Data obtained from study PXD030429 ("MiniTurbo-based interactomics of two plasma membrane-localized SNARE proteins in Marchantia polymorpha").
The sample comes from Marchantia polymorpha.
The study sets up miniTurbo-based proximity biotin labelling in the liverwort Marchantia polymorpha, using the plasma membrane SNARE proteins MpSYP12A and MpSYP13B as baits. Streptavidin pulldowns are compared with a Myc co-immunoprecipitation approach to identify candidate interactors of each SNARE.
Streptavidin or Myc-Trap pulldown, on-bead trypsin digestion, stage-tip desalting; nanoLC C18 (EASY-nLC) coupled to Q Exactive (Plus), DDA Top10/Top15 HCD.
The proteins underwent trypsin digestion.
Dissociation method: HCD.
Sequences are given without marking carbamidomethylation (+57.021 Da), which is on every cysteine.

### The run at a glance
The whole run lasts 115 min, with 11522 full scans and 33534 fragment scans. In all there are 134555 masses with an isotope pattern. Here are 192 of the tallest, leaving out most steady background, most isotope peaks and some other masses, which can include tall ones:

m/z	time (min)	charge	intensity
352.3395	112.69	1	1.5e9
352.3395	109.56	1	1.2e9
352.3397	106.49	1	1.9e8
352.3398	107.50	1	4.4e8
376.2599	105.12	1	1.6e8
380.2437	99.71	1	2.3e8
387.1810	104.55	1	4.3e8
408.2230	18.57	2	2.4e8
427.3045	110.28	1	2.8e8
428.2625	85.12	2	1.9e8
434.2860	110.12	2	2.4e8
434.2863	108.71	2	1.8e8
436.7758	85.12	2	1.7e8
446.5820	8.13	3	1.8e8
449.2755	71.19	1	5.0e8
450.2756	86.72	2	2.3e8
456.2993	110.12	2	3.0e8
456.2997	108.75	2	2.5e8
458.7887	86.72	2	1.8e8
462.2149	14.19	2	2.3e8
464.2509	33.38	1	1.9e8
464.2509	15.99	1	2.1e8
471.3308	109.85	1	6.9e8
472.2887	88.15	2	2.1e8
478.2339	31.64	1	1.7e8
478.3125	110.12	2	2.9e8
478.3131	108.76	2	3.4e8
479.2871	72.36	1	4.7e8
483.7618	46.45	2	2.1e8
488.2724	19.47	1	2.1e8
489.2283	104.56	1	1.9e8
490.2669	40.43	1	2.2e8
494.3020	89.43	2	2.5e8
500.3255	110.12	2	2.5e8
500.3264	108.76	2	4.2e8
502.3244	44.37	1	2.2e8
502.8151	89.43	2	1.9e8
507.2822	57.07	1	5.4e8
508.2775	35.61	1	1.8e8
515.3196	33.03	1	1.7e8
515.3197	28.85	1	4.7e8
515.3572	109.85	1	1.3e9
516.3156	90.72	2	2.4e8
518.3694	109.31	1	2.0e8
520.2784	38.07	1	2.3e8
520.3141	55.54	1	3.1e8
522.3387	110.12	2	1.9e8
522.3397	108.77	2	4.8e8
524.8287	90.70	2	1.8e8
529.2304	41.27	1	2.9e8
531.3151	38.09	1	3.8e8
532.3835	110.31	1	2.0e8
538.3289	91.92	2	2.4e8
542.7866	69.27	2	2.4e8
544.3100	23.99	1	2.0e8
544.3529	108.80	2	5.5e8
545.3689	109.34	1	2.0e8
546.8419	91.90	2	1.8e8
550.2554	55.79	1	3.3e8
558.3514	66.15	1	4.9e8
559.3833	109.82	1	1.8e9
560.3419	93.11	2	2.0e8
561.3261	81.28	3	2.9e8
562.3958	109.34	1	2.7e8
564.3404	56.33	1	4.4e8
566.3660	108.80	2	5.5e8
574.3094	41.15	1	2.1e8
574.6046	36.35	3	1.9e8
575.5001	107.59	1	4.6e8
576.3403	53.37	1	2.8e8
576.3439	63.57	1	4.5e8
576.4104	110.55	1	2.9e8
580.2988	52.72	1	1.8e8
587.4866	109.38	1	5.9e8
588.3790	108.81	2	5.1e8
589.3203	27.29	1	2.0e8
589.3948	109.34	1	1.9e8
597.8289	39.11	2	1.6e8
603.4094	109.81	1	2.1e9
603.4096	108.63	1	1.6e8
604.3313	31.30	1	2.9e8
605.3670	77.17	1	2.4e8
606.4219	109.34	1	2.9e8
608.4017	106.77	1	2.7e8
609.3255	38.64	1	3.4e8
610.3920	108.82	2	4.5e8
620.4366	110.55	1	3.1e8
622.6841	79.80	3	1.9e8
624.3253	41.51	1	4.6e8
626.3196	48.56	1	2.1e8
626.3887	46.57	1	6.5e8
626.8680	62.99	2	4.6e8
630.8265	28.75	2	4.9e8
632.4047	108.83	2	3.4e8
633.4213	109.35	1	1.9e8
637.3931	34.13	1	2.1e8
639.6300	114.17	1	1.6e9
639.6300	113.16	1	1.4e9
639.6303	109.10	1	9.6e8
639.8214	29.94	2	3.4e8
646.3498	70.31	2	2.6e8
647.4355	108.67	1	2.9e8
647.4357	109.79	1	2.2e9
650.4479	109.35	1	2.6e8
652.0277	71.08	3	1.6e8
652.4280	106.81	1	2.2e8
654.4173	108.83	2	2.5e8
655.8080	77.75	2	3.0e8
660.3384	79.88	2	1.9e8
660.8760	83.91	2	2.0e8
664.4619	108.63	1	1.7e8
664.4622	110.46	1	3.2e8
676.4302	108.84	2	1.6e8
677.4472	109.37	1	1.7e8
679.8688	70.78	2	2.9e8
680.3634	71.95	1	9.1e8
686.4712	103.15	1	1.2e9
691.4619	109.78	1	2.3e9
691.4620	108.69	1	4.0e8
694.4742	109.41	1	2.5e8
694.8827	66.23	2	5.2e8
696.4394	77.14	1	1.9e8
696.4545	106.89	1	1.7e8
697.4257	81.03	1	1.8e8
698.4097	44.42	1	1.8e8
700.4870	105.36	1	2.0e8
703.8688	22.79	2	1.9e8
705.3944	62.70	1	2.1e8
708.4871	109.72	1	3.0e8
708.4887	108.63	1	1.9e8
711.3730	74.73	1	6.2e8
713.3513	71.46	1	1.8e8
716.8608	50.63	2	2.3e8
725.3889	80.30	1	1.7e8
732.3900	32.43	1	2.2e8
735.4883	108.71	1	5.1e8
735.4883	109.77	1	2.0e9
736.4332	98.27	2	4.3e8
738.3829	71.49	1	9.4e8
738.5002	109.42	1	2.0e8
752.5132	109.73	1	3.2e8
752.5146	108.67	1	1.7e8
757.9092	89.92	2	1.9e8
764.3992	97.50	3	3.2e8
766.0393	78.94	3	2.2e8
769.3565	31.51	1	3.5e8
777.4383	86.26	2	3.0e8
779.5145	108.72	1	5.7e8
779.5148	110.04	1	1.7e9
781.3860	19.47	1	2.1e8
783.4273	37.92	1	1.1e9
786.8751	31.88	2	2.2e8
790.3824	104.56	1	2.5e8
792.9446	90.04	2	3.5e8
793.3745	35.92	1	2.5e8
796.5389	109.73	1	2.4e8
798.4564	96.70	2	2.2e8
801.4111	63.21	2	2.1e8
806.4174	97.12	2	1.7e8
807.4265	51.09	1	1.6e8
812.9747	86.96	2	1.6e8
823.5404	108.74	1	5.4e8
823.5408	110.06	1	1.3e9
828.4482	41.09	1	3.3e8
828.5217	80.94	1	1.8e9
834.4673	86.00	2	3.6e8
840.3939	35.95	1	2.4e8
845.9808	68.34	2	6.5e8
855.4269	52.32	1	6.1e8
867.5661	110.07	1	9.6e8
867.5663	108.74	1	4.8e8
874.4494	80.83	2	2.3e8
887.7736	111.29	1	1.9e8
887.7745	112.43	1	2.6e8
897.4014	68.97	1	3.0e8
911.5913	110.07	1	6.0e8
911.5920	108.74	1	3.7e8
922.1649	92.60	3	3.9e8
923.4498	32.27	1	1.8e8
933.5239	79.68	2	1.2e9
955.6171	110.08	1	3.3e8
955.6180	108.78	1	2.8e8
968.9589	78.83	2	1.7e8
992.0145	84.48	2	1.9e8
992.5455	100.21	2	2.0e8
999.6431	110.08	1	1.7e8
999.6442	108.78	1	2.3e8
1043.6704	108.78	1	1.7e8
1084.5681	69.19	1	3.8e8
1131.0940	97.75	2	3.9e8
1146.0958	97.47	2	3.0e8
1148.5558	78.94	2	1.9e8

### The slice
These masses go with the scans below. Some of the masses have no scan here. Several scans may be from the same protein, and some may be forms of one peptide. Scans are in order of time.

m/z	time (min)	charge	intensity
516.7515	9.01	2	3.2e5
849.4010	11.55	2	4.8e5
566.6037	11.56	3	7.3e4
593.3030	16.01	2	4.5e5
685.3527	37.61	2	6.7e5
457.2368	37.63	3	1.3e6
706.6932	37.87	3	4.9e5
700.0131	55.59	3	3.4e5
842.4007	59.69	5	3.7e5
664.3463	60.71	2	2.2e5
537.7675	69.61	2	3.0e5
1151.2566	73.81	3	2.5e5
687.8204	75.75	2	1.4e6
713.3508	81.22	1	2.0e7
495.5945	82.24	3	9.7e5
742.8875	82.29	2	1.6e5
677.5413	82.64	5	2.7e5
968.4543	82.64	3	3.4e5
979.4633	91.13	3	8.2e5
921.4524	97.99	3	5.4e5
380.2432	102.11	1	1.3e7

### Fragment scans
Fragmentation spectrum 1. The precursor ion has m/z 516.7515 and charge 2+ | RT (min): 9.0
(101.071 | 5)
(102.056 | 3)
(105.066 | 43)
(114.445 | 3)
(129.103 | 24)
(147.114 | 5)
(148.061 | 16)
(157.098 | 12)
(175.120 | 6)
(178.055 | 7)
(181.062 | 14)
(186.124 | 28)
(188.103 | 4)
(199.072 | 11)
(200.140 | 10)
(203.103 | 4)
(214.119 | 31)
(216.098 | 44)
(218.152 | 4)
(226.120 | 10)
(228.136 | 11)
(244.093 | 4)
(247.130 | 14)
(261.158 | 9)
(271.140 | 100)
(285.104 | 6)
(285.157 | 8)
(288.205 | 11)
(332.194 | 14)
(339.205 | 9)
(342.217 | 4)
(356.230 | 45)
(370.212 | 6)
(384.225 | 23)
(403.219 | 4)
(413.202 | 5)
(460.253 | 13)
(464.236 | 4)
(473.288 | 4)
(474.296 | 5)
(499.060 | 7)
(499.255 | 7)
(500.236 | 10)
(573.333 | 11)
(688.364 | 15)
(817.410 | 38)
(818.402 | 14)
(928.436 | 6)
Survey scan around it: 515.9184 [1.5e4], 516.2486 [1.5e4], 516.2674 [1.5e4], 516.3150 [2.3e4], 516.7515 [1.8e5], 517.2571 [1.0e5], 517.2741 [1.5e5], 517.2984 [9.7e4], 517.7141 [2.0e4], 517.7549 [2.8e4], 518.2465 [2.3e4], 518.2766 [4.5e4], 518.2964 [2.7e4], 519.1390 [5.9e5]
Ions assigned:
b2+ 216.098
y7+ 817.410
y1-H2O+ 129.103
y6+ 688.364
y3+ 332.194
y4+ 460.253
b2-NH3+ 199.072
y5+ 573.333
y2+ 261.158
y8-NH3+ 928.436
imm(Q) 101.071
y1+ 147.114
a2+ 188.103
y8-H2O++ 464.236
imm(E) 102.056
Peptide candidates:
1. SQEDIQANK (prob. 99%)

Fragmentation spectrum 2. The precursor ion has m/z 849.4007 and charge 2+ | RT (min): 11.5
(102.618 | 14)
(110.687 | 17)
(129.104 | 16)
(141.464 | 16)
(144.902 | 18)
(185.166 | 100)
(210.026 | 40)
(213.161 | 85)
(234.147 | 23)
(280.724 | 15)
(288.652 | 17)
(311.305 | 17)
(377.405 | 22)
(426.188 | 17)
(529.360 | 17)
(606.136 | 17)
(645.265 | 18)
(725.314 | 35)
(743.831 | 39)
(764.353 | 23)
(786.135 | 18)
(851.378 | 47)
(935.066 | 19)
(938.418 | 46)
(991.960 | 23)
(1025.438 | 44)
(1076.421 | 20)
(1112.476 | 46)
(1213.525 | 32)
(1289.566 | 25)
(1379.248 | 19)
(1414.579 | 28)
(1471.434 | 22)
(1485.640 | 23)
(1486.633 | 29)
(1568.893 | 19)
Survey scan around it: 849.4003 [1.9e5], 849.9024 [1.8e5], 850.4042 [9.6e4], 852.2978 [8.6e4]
Ions assigned:
a2+ 185.166
b2+ 213.161
y11+ 851.378
y12+ 938.418
y14+ 1112.476
y13+ 1025.438
y15+ 1213.525
y19+ iso1 1486.633
y18+ 1414.579
y2+ 234.147
y10+ 764.353
y19+ 1485.640
Peptide candidates:
1. LVAGGSTSSSSGGGGSGSASK (prob. 90%)

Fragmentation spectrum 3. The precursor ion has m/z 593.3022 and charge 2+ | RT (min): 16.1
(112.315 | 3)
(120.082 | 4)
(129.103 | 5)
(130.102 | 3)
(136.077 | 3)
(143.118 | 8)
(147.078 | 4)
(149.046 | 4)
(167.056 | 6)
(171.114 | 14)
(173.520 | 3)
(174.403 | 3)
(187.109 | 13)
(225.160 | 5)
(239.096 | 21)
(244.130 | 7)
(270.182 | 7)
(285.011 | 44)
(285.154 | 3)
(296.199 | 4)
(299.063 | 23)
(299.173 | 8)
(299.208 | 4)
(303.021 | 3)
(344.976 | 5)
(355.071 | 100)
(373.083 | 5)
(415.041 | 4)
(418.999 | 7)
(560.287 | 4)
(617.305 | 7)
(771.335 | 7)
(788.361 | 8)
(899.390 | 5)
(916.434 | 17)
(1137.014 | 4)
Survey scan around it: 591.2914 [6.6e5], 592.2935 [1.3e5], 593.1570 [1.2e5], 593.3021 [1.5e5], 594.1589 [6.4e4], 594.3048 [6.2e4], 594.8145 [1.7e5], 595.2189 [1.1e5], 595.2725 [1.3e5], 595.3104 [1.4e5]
Ions assigned:
y12+ 916.434
b2+ 171.114
y2-NH3+ 187.109
y10+ 788.361
a2+ 143.118
y8+ 617.305
b3+ 270.182
y10-NH3+ 771.335
y12-NH3+ 899.390
y1-H2O+ 129.103
y7+ 560.287
Peptide candidates:
1. GLVGAGNGGGGANGK (prob. 90%)

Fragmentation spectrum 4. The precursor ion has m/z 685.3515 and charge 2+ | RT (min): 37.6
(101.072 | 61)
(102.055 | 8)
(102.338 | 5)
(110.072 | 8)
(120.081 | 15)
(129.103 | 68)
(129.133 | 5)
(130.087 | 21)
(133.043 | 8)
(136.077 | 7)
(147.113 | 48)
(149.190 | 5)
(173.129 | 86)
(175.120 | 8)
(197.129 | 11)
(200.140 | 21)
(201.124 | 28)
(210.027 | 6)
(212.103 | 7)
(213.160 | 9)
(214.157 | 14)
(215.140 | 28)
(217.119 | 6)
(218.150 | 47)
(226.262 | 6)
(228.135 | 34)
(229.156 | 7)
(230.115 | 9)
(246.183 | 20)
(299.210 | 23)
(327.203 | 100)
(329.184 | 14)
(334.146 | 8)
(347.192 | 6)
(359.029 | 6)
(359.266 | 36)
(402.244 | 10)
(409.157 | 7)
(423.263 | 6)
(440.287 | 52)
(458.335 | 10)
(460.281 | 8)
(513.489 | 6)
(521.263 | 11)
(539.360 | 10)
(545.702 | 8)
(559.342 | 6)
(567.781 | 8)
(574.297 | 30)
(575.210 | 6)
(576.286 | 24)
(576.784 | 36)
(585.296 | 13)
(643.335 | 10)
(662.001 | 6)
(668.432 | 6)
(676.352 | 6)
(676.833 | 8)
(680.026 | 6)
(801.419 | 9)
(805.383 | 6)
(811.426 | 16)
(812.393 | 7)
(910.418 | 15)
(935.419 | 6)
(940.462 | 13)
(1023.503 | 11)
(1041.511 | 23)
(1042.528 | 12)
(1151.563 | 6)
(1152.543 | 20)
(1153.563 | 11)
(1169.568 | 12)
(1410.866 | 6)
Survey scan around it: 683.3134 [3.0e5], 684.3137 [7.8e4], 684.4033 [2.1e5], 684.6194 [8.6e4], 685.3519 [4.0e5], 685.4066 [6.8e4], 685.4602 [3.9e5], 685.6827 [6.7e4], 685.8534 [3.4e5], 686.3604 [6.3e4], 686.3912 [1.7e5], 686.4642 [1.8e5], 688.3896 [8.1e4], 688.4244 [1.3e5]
Ions assigned:
a2+ 173.129
y1-H2O+ 129.103
imm(Q) 101.072
y1+ 147.113
y2+ 218.150
b10++ 576.784
b2+ 201.124
y10-H2O++ 576.286
y9+ 1041.511
y2-H2O+ 200.140
y1-NH3+ 130.087
b10+ 1152.543
y7+ 811.426
b8+ 910.418
b3+ 329.184
y10++ 585.296
y8+ 940.462
y10+ 1169.568
y9++ 521.263
b9+ 1023.503
imm(E) 102.055
parent-NH3++ 676.833
imm(H) 110.072
b10-H2O++ 567.781
y4+ 460.281
y3+ 347.192
parent-H2O++ 676.352
y10-H2O+ 1151.563
y5+ 559.342
Peptide candidates:
1. SLQTEHDVLEAK (prob. 99%)

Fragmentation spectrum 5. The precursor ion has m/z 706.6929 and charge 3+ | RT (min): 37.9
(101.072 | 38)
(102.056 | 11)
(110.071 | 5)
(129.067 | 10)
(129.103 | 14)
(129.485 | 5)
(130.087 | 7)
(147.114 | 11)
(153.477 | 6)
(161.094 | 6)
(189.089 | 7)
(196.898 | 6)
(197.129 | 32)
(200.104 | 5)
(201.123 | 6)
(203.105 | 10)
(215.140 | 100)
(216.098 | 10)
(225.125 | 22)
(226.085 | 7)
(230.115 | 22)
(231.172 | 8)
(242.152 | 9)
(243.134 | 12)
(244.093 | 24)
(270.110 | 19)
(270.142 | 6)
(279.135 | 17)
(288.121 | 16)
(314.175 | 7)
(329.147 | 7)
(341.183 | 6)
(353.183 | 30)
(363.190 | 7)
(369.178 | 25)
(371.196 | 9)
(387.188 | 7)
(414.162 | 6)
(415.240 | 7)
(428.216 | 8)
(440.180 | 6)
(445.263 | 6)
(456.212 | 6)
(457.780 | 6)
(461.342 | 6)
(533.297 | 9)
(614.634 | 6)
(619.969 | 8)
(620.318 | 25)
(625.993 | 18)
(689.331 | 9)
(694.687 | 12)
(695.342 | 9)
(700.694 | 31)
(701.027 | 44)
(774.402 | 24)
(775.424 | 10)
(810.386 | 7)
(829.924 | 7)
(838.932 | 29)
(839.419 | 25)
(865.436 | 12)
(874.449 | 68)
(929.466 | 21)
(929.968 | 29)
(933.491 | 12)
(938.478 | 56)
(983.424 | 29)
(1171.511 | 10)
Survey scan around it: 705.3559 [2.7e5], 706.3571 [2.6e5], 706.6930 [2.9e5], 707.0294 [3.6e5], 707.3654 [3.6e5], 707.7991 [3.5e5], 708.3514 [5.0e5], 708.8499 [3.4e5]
Ions assigned:
a2+ 215.140
y16++ 874.449
y17++ 938.478
parent-NH3+++ 701.027
imm(Q) 101.072
parent-H2O+++ 700.694
b3-H2O+ 353.183
y15++ 838.932
y17-NH3++ 929.968
y14++ 774.402
b2-H2O+ 225.125
y17-H2O++ 929.466
y1-H2O+ 129.103
y9+ 933.491
y16-H2O++ 865.436
b2+ 243.134
y1+ 147.114
a1+ 102.056
internal TN 216.098
y7+ 775.424
y5+ 533.297
internal IQ 242.152
b3+ 371.196
y15-H2O++ 829.924
internal QAE 329.147
internal GISE 387.188
y1-NH3+ 130.087
y3+ 363.190
internal IS 201.123
internal QA 200.104
Peptide candidates:
1. EIQAETDRELGTNKGISEK (prob. 99%)

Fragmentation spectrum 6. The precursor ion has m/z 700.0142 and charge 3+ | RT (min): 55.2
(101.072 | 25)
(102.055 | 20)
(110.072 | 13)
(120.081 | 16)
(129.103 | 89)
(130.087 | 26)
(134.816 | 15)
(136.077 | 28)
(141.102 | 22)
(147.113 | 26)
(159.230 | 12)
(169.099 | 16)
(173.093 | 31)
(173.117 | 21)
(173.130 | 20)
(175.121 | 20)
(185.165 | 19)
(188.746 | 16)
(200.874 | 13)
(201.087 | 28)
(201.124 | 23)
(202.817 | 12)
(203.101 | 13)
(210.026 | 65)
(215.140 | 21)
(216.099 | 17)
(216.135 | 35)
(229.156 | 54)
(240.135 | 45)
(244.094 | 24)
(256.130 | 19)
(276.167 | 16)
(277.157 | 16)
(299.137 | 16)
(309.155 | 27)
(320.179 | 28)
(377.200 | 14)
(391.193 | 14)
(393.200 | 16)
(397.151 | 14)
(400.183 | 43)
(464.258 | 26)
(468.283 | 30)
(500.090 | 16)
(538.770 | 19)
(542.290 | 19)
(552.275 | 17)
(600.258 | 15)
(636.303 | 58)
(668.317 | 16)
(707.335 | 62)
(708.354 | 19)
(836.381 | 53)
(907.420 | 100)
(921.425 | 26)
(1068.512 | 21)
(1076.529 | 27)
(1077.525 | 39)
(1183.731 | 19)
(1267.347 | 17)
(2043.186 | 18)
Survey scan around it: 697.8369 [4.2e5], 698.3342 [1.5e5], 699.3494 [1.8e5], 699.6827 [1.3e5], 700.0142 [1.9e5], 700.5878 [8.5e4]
Ions assigned:
y9+ 907.420
y1-H2O+ 129.103
y7+ 707.335
y6+ 636.303
y2-NH3+ 229.156
y8+ 836.381
y11+ 1077.525
b2+ 216.135
b7++ 320.179
b12+ 1076.529
y1-NH3+ 130.087
y4+ 464.258
y1+ 147.113
internal ADG 244.094
imm(E) 102.055
internal PAS 256.130
b6+ 542.290
b12++ 538.770
Peptide candidates:
1. SKPASAPPPADGIAEAGDMSVK selected as M+2 (prob. 90%)

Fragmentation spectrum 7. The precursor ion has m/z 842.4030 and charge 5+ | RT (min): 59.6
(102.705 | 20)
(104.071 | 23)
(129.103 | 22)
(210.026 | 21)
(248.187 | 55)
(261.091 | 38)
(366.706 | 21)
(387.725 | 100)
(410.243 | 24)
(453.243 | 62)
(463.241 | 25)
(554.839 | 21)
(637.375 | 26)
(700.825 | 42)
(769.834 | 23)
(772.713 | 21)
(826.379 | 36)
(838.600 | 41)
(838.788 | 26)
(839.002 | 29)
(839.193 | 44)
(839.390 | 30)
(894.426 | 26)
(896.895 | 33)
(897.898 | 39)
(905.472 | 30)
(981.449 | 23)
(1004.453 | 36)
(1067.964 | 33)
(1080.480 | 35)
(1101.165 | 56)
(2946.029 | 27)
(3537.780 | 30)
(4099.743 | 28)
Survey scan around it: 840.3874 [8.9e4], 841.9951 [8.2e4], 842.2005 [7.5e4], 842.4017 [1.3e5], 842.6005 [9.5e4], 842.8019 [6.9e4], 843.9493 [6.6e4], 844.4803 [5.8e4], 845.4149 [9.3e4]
Ions assigned:
b7++ 387.725
b8++ 453.243
y29+++ 1101.165
y13++ 700.825
parent-NH3^5 838.600
y19++ 1067.964
y16++ 896.895
b8+ 905.472
b6+ 637.375
Peptide candidates:
1. QRPGVVHMPNNDLELDKQQDVYNDGQRDEDSAQPAAR selected as M+2 (prob. 55%)

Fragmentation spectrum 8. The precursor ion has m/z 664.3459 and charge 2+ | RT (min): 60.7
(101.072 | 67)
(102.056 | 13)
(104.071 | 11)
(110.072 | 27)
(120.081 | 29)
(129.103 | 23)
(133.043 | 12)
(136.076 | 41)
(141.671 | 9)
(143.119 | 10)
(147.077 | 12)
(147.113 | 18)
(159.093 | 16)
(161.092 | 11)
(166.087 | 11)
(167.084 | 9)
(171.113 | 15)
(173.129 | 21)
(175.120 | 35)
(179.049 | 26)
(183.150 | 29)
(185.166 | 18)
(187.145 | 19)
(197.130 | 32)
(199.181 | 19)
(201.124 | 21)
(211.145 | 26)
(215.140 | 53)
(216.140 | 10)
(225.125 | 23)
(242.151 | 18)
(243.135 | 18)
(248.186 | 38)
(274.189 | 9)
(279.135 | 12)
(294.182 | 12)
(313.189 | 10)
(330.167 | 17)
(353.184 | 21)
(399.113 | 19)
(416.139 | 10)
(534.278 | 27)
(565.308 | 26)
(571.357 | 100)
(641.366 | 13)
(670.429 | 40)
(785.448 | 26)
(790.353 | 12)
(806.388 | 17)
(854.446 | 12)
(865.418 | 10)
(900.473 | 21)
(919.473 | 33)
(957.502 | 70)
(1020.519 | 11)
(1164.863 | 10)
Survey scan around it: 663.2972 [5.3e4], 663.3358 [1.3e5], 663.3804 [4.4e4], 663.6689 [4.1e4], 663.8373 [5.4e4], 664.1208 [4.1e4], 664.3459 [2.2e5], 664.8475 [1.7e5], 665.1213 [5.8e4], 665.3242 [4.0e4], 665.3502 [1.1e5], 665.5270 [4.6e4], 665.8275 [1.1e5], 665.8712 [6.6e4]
Ions assigned:
y5+ 571.357
y9+ 957.502
imm(Q) 101.072
a2+ 215.140
y6+ 670.429
y1+ 175.120
y10-H2O++ 534.278
y7+ 785.448
b2-H2O+ 225.125
b3-H2O+ 353.184
y8+ 900.473
b2+ 243.135
a1+ 102.056
internal QGDD 416.139
y2+ 274.189
Peptide candidates:
1. ELQGDDVPSIVR (prob. 99%)

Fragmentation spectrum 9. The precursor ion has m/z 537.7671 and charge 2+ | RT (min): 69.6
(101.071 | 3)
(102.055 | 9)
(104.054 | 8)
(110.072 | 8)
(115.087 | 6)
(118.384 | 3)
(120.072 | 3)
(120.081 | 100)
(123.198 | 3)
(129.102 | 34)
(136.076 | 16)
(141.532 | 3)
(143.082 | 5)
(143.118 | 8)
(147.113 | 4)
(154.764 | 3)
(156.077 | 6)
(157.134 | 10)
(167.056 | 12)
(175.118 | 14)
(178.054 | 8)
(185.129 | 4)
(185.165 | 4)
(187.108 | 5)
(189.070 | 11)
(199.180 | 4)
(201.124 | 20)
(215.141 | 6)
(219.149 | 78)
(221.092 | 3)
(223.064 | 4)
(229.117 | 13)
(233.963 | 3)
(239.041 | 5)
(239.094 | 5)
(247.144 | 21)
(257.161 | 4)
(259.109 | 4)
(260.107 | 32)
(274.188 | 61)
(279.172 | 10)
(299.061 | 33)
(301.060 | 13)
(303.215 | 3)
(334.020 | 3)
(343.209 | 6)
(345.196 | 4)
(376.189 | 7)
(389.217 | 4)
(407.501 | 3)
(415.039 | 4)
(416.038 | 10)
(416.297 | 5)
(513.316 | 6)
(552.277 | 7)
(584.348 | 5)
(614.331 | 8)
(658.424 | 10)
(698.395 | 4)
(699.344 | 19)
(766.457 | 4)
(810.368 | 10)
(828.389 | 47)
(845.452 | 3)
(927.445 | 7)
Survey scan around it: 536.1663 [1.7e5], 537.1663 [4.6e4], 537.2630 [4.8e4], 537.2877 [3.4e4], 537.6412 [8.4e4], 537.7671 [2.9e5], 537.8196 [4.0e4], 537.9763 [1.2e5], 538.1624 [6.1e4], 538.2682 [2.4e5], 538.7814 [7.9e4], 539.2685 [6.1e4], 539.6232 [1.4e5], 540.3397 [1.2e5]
Ions assigned:
imm(F) 120.081
a2+ 219.149
y2+ 274.188
y6+ 828.389
b2+ 247.144
internal VE-CO 201.124
y5+ 699.344
imm(Y) 136.076
y1+ 175.118
internal VE 229.117
y6-H2O+ 810.368
imm(E) 102.055
y7+ 927.445
b3+ 376.189
y4+ 552.277
y3+ 389.217
y2-NH3+ 257.161
Peptide candidates:
1. FVEFYDVR (prob. 99%)

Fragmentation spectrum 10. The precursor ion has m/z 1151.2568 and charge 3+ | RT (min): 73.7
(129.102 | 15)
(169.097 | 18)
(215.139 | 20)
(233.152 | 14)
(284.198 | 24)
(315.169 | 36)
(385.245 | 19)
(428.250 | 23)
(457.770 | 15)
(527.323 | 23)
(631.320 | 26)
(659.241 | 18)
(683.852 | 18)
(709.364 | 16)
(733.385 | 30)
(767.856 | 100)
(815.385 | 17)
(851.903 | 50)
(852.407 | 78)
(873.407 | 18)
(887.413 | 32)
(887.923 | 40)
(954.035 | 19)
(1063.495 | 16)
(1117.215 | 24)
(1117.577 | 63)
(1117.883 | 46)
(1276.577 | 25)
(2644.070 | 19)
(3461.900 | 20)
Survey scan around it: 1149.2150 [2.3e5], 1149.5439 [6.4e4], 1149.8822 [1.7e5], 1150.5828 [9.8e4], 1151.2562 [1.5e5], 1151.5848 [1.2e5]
Ions assigned:
y17++ 767.856
y19++ iso1 852.407
y19++ 851.903
y20++ iso1 887.923
internal SGAV 315.169
y20++ 887.413
y7+ 631.320
internal IVA 284.198
b5+ 428.250
b6+ 527.323
internal PQQQQV 709.364
Peptide candidates:
1. ISGAVVETPQQQQVIVAPAPGNSSSSSSIGGGGVER selected as M+1 (prob. 60%)

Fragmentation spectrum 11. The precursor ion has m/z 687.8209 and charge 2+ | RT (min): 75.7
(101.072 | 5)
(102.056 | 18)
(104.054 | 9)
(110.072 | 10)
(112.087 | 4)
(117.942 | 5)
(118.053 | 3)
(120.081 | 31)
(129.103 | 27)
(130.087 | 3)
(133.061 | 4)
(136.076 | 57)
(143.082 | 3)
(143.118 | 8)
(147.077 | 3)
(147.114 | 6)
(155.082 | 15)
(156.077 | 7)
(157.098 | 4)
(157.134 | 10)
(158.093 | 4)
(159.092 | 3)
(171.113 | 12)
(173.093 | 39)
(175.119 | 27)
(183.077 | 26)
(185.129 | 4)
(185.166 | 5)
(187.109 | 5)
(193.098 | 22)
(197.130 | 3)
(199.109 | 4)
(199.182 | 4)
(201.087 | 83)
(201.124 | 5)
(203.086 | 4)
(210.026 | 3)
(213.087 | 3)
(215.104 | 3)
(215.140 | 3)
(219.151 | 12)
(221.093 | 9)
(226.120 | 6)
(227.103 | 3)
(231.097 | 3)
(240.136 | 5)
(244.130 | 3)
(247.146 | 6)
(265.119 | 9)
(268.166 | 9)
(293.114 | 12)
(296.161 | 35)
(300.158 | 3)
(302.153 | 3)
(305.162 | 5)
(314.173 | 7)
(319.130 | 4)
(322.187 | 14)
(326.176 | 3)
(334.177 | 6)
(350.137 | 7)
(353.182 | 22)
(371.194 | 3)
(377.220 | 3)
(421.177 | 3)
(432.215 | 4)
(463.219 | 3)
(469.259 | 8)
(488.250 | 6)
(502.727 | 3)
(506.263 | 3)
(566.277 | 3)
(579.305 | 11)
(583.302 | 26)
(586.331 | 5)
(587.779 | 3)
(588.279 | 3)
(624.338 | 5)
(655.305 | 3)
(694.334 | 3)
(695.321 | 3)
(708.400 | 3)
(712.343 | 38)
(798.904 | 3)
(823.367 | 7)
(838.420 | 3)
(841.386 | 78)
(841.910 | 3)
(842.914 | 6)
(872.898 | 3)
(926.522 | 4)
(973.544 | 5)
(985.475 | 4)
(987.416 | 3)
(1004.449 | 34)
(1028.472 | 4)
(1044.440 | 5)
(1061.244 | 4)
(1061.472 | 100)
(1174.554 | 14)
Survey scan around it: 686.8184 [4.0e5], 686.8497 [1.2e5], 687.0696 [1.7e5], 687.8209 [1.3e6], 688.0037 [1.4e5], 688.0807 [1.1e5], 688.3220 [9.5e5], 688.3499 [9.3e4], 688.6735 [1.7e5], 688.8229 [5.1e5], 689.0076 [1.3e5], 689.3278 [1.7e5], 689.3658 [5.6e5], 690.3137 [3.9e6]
Ions assigned:
y8+ 1061.472
b2+ 201.087
y6+ 841.386
imm(Y) 136.076
a2+ 173.093
y5+ 712.343
b3-H2O+ 296.161
y7+ 1004.449
imm(F) 120.081
y1+ 175.119
b2-H2O+ 183.077
y4+ 583.302
b4-H2O+ 353.182
internal GY-CO 193.098
a1+ 102.056
y2+ 322.187
y9+ 1174.554
internal YE 293.114
internal LG 171.113
internal AL-CO 157.134
internal YE-CO 265.119
internal GY 221.093
y3+ 469.259
internal LG-CO 143.118
internal GYE 350.137
b3+ 314.173
internal LGY 334.177
y8-NH3+ 1044.440
y2-NH3+ 305.162
imm(R-NH3) 112.087
internal AL 185.129
y1-NH3+ 158.093
y7++ 502.727
internal LGYE 463.219
b4+ 371.194
y9++ iso1 588.279
y9++ 587.779
y5-NH3+ 695.321
y7-NH3+ 987.416
y5-H2O+ 694.334
y4-NH3+ 566.277
Peptide candidates:
1. EALGYEENFFR (prob. 99%)

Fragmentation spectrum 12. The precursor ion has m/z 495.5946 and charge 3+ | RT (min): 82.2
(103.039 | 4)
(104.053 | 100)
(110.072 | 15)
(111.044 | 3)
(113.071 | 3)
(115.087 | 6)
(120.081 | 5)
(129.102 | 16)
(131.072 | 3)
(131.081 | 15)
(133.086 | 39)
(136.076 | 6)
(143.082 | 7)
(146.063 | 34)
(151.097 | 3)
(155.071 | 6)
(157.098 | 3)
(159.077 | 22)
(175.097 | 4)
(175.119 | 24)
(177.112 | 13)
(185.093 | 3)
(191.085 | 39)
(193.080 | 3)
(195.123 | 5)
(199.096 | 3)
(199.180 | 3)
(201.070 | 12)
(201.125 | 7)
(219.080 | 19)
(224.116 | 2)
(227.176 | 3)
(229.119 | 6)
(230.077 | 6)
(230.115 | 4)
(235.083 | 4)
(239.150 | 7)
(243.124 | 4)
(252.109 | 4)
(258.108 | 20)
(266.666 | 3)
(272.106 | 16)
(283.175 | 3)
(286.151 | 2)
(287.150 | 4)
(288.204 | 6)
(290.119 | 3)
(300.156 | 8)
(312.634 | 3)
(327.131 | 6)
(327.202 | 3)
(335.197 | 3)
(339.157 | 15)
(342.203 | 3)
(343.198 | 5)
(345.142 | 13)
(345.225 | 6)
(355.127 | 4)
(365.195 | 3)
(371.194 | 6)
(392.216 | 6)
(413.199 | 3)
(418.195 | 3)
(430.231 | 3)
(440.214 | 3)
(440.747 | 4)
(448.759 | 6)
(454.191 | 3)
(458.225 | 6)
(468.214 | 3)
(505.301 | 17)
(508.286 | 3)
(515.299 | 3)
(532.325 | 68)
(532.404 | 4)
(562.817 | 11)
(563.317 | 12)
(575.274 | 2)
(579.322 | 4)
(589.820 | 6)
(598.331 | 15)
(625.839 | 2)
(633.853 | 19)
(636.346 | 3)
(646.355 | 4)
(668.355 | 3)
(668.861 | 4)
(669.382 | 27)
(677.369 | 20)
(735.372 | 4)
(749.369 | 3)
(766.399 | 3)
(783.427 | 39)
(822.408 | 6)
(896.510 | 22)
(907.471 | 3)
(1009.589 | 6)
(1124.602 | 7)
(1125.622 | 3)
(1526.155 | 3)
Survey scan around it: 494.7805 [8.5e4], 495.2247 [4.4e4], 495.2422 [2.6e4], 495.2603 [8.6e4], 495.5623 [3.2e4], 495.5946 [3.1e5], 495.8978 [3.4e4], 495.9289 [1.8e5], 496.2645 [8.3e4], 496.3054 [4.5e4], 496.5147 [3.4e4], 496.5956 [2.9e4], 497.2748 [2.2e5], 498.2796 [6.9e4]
Ions assigned:
imm(M) 104.053
y4+ 532.325
y6+ 783.427
a2+ 191.085
y5+ 669.382
y1+ 175.119
internal SA 159.077
y7+ 896.510
internal AAD 258.108
y12++ 677.369
b2+ 219.080
y11++ 633.853
y8++ 505.301
b3-H2O+ 272.106
internal SA-CO 131.081
imm(H) 110.072
y10++ 598.331
internal SAAD 345.142
b2-H2O+ 201.070
y9++ iso1 563.317
y9++ 562.817
internal ADL 300.156
internal DL-CO 201.125
internal AA 143.082
y2+ 288.204
y8+ 1009.589
y7++ 448.759
y6++ 392.216
y10-NH3++ 589.820
internal AA-CO 115.087
internal DL 229.119
internal AADL 371.194
imm(F) 120.081
internal SAA 230.115
y12-NH3++ 668.861
internal NH 252.109
internal LL 227.176
b3+ 290.119
y4++ 266.666
internal LL-CO 199.180
y6-NH3+ 766.399
y4-NH3+ 515.299
internal LNH 365.195
internal DLL 342.203
y5++ 335.197
internal NH-CO 224.116
Peptide candidates:
1. MSAADLLNHPFLR (prob. 99%)

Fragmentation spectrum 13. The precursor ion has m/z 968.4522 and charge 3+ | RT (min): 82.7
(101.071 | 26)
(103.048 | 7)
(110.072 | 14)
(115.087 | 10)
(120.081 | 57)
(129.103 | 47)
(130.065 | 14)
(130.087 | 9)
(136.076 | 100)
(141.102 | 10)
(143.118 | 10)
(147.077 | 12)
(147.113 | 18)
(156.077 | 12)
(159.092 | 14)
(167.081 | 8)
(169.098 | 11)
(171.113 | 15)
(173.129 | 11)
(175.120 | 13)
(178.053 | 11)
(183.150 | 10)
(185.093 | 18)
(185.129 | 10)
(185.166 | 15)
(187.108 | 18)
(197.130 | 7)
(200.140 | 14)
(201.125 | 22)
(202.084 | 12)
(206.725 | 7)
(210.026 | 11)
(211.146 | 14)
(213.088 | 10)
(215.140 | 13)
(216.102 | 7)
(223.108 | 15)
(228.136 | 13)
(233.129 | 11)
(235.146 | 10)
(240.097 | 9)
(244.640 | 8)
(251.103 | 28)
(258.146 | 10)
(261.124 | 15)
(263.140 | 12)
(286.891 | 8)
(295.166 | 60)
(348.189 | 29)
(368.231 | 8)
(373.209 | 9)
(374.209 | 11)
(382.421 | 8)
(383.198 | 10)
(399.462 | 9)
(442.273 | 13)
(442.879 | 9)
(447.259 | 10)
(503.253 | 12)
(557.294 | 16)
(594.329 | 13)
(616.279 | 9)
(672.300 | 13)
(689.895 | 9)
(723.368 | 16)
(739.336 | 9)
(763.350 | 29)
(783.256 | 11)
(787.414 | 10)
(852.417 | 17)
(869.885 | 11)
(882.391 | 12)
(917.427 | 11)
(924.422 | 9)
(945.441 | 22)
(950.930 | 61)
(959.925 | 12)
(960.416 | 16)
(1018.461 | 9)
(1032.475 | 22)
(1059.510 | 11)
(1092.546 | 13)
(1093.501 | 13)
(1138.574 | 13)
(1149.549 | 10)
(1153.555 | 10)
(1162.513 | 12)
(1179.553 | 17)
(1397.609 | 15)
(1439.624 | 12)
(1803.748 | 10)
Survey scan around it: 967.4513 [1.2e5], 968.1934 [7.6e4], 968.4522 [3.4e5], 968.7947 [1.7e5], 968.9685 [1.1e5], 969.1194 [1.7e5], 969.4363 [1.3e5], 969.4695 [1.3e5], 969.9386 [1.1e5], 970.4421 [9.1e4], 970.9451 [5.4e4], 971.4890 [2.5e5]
Ions assigned:
imm(F) 120.081
y1-H2O+ 129.103
y4+ 348.189
imm(Q) 101.071
b9+ 945.441
b10+ 1032.475
y1+ 147.113
y8+ 852.417
b11+ 1179.553
b5+ 557.294
y7+ 723.368
b2+ 200.140
y6+ 594.329
b4+ 442.273
internal GGS 202.084
b11-NH3+ 1162.513
b17-H2O++ 917.427
y5+ 447.259
y11+ 1153.555
y1-NH3+ 130.087
Peptide candidates:
1. KAELDSSDVSFQQADETSLEEFVGGSK (prob. 99%)

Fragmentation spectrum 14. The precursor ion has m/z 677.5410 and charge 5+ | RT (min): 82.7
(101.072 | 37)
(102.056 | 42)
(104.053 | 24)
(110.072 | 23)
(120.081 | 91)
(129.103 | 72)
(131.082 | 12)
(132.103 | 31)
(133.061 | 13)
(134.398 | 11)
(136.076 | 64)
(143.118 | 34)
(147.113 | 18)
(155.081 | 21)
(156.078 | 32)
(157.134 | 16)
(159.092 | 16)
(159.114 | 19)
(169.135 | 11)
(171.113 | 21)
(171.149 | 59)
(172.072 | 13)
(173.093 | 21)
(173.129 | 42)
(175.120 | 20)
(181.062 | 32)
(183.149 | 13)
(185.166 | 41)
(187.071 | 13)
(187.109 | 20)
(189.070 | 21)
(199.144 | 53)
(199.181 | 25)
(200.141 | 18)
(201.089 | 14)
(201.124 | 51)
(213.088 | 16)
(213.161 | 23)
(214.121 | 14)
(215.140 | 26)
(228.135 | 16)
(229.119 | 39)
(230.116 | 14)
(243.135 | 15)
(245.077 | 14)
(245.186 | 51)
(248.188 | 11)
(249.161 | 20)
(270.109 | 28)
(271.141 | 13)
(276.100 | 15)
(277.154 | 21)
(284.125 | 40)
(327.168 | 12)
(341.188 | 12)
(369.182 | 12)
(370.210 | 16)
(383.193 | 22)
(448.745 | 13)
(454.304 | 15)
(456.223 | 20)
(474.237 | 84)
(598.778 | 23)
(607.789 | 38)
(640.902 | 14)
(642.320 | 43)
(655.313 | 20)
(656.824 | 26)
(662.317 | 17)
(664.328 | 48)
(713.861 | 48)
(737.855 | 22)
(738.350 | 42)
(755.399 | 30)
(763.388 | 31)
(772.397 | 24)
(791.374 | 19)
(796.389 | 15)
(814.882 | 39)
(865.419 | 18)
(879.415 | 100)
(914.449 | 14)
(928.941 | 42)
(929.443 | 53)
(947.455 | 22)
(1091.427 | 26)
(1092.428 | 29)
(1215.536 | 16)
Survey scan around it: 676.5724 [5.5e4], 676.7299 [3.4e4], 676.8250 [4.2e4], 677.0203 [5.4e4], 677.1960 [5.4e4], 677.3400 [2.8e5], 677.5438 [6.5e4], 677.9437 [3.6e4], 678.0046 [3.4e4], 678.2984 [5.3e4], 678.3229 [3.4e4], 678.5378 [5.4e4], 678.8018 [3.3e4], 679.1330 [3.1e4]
Ions assigned:
b15++ 879.415
imm(F) 120.081
y1-H2O+ 129.103
imm(Y) 136.076
b16++ iso1 929.443
y13++ 713.861
y12++ 664.328
y6+ 642.320
imm(E) 102.056
b16++ 928.941
b12++ iso1 738.350
internal PGE 284.125
b14++ 814.882
y11++ 607.789
y14++ 763.388
y7+ 755.399
y11-H2O++ 598.778
imm(H) 110.072
internal PGEV 383.193
b12++ 737.855
b2+ 277.154
a2+ 249.161
y4+ 456.223
y12-H2O++ 655.313
y1+ 147.113
y3+ 341.188
Peptide candidates:
1. YLFKYDSTHGVYPGEVVVLDENTLSVDGHK selected as M+2 (prob. 90%)

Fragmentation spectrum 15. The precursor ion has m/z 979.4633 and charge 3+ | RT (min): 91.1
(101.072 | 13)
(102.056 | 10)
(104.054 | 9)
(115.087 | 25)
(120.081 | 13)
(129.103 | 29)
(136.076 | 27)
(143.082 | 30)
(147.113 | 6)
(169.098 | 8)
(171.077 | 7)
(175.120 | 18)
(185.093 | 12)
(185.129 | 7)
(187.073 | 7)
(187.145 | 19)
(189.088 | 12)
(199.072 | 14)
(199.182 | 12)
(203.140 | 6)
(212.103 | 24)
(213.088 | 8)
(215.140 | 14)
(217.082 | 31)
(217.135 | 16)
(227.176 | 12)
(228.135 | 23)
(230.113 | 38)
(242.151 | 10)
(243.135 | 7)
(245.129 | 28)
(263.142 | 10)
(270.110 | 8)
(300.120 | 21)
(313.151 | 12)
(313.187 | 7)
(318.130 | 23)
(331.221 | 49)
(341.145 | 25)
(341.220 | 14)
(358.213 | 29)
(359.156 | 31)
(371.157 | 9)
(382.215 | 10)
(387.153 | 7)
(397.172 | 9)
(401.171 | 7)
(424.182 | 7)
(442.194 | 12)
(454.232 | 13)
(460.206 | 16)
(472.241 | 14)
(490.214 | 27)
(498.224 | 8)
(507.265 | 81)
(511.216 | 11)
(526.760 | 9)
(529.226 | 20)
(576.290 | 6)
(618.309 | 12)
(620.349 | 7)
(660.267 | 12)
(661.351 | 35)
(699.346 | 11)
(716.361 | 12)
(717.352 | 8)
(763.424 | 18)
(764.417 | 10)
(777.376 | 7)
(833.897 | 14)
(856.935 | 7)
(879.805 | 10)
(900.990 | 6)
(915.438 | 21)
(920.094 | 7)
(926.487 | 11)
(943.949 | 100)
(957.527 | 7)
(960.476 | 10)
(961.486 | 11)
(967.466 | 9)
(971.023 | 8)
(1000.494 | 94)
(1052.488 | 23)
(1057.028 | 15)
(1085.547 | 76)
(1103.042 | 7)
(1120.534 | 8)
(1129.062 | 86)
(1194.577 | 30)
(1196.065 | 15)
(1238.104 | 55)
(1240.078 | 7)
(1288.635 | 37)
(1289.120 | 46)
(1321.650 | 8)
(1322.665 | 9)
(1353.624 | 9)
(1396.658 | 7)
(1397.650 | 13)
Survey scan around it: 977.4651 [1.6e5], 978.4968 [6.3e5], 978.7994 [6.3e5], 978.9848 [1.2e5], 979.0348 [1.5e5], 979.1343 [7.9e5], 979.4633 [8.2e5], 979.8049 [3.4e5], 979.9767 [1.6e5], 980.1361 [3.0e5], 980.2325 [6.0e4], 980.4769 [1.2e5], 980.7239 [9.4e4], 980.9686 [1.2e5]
Ions assigned:
y17++ 943.949
y18++ 1000.494
y21++ 1129.062
y20++ 1085.547
y23++ 1238.104
y2+ 331.221
b3+ 230.113
y24++ 1288.635
y12++ 661.351
internal SE 217.082
b4+ 359.156
b2+ 143.082
y22++ 1194.577
imm(Y) 136.076
a2+ 115.087
b4-H2O+ 341.145
b3-H2O+ 212.103
internal SET 318.130
y16++ 915.438
internal SET-H2O 300.120
b6-H2O+ 529.226
y6+ 763.424
y1+ 175.120
b5+ 460.206
y19++ 1057.028
y15++ 833.897
internal SE-H2O 199.072
internal GILG 341.220
imm(F) 120.081
b7-H2O+ 660.267
internal TS 189.088
internal IL-CO 199.182
b5-H2O+ 442.194
internal IL 227.176
y6++ 382.215
imm(E) 102.056
imm(M) 104.054
y9++ 526.760
y21-NH3++ 1120.534
y26++ 1396.658
y4-H2O++ 243.135
internal DA 187.073
internal TS-H2O 171.077
y10++ 576.290
Peptide candidates:
1. AASETSMSGILGYTEDAVVSSDFIGDRR selected as M+2 (prob. 99%)

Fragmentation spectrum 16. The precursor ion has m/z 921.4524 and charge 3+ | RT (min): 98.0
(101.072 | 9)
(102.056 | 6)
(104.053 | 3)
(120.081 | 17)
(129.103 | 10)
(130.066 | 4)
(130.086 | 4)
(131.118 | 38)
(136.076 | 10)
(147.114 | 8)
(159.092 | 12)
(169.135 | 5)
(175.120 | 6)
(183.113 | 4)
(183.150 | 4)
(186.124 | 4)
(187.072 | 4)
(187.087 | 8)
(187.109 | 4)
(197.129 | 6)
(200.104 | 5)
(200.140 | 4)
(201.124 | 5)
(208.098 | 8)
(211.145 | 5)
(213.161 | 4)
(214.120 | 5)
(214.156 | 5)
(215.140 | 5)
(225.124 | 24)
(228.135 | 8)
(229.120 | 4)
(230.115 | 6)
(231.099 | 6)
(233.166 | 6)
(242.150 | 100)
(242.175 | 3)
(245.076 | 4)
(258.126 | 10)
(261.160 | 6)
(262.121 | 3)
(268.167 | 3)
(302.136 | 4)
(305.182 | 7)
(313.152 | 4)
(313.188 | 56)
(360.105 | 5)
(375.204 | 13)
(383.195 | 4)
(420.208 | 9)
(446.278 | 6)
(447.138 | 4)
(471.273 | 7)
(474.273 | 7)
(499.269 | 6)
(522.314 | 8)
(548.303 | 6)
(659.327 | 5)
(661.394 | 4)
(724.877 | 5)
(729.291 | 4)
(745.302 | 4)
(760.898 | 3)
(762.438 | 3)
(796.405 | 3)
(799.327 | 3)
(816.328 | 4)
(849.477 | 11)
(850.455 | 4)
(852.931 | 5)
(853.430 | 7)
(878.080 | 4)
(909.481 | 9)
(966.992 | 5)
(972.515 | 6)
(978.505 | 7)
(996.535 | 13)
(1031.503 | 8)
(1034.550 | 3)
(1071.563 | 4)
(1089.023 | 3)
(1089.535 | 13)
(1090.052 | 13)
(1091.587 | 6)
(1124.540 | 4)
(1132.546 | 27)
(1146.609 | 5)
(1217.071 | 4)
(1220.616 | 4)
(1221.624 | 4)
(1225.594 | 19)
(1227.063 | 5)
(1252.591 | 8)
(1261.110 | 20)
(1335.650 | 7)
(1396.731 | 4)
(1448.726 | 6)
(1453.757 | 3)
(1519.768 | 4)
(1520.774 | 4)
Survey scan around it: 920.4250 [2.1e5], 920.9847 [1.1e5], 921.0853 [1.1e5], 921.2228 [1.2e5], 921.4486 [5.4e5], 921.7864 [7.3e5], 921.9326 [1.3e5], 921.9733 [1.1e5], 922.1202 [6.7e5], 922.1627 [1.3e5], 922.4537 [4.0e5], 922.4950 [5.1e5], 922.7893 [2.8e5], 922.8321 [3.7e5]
Ions assigned:
b2+ 242.150
b3+ 313.188
y21++ 1132.546
b2-NH3+ 225.124
y23++ 1261.110
y22++ 1225.594
imm(W) 159.092
y8+ 849.477
internal AW 258.126
y1-H2O+ 129.103
y4+ 420.208
y17++ 909.481
imm(Q) 101.072
y19++ 1031.503
y23-NH3++ 1252.591
y1+ 147.114
internal LN 228.135
y9+ 978.505
a4+ 471.273
y12+ 1335.650
y16++ iso1 853.430
y3+ 305.182
y10+ 1091.587
y5+ 548.303
internal TL-H2O 197.129
y13+ 1448.726
b4+ 499.269
imm(E) 102.056
y18++ 966.992
internal DED 360.105
y2-NH3+ 201.124
y12-H2O++ 659.327
internal TL 215.140
y16++ 852.931
a2+ 214.156
y13++ 724.877
internal QA 200.104
internal DE 245.076
y14+ iso1 1520.774
y11+ iso1 1221.624
y2-H2O+ 200.140
y1-NH3+ 130.086
internal SDED 447.138
y6+ 661.394
y22-NH3++ 1217.071
internal DL 229.120
y14+ 1519.768
y11+ 1220.616
y20++ 1089.023
y7+ 762.438
Peptide candidates:
1. LQAWSDEDLNAALDELESTLKDSAK (prob. 99%)

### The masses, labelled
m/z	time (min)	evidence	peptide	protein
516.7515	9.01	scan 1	SQEDIQANK	Dynamin-type G domain-containing protein (A0A176VW38)
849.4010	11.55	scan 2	LVAGGSTSSSSGGGGSGSASK	RRM domain-containing protein (A0AAF6ALB7)
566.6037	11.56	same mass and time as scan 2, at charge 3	LVAGGSTSSSSGGGGSGSASK	RRM domain-containing protein (A0AAF6ALB7)
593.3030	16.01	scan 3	GLVGAGNGGGGANGK	RRM domain-containing protein (A0AAF6ALB7)
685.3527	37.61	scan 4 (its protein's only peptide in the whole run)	SLQTEHDVLEAK	Nucleosome assembly protein (A0AAF6BT83) (rests on one peptide)
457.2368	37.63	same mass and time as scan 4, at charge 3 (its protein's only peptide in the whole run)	SLQTEHDVLEAK	Nucleosome assembly protein (A0AAF6BT83) (rests on one peptide)
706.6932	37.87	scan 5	EIQAETDRELGTNKGISEK	Dynamin-type G domain-containing protein (A0A176VW38)
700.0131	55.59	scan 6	SKPASAPPPADGIAEAGDMSVK selected as M+2	RRM domain-containing protein (A0AAF6ALB7)
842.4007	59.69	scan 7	QRPGVVHMPNNDLELDKQQDVYNDGQRDEDSAQPAAR selected as M+2 (uncertain)	RRM domain-containing protein (A0AAF6ALB7), if the peptide is right
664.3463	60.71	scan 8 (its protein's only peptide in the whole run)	ELQGDDVPSIVR	MalT-like TPR region domain-containing protein (A0AAF6AR76) (rests on one peptide)
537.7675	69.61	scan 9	FVEFYDVR	RRM domain-containing protein (A0AAF6ALB7)
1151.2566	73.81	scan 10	ISGAVVETPQQQQVIVAPAPGNSSSSSSIGGGGVER selected as M+1 (uncertain)	RRM domain-containing protein (A0AAF6ALB7), if the peptide is right
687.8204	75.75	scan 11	EALGYEENFFR	Dynamin-type G domain-containing protein (A0A176VW38)
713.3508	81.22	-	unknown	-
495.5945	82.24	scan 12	MSAADLLNHPFLR	mitogen-activated protein kinase kinase (A0A176WF22)
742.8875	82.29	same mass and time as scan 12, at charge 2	MSAADLLNHPFLR	mitogen-activated protein kinase kinase (A0A176WF22)
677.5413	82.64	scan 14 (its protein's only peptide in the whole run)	YLFKYDSTHGVYPGEVVVLDENTLSVDGHK selected as M+2	Glyceraldehyde-3-phosphate dehydrogenase (A0A176W3A2) (rests on one peptide)
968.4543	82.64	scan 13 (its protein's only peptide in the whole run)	KAELDSSDVSFQQADETSLEEFVGGSK	Eukaryotic translation initiation factor 5B (A0A176VVP8) (rests on one peptide)
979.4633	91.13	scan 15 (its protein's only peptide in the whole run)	AASETSMSGILGYTEDAVVSSDFIGDRR selected as M+2	Glyceraldehyde-3-phosphate dehydrogenase (A0A176W3A2) (rests on one peptide)
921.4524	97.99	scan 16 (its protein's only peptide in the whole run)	LQAWSDEDLNAALDELESTLKDSAK	V-type proton ATPase subunit H (A0A176WBA2) (rests on one peptide)
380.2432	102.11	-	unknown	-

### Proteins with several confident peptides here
- Scans 1, 5 and 11: 3 peptides of Dynamin-type G domain-containing protein (AXG93_2415s1630, A0A176VW38). These scans cover residues 140-158, 278-286 and 290-300 of its 424 residues.
- Scans 2, 3, 6 and 9: 4 peptides of RRM domain-containing protein (Mp_1g04100, A0AAF6ALB7). These scans cover residues 42-62, 72-108 and 635-642 of its 1170 residues. Scans 7 and 10 may belong here too.
- Scans 14 and 15: 2 peptides of Glyceraldehyde-3-phosphate dehydrogenase (AXG93_4666s1030, A0A176W3A2). These scans cover residues 136-165 and 356-383 of its 433 residues.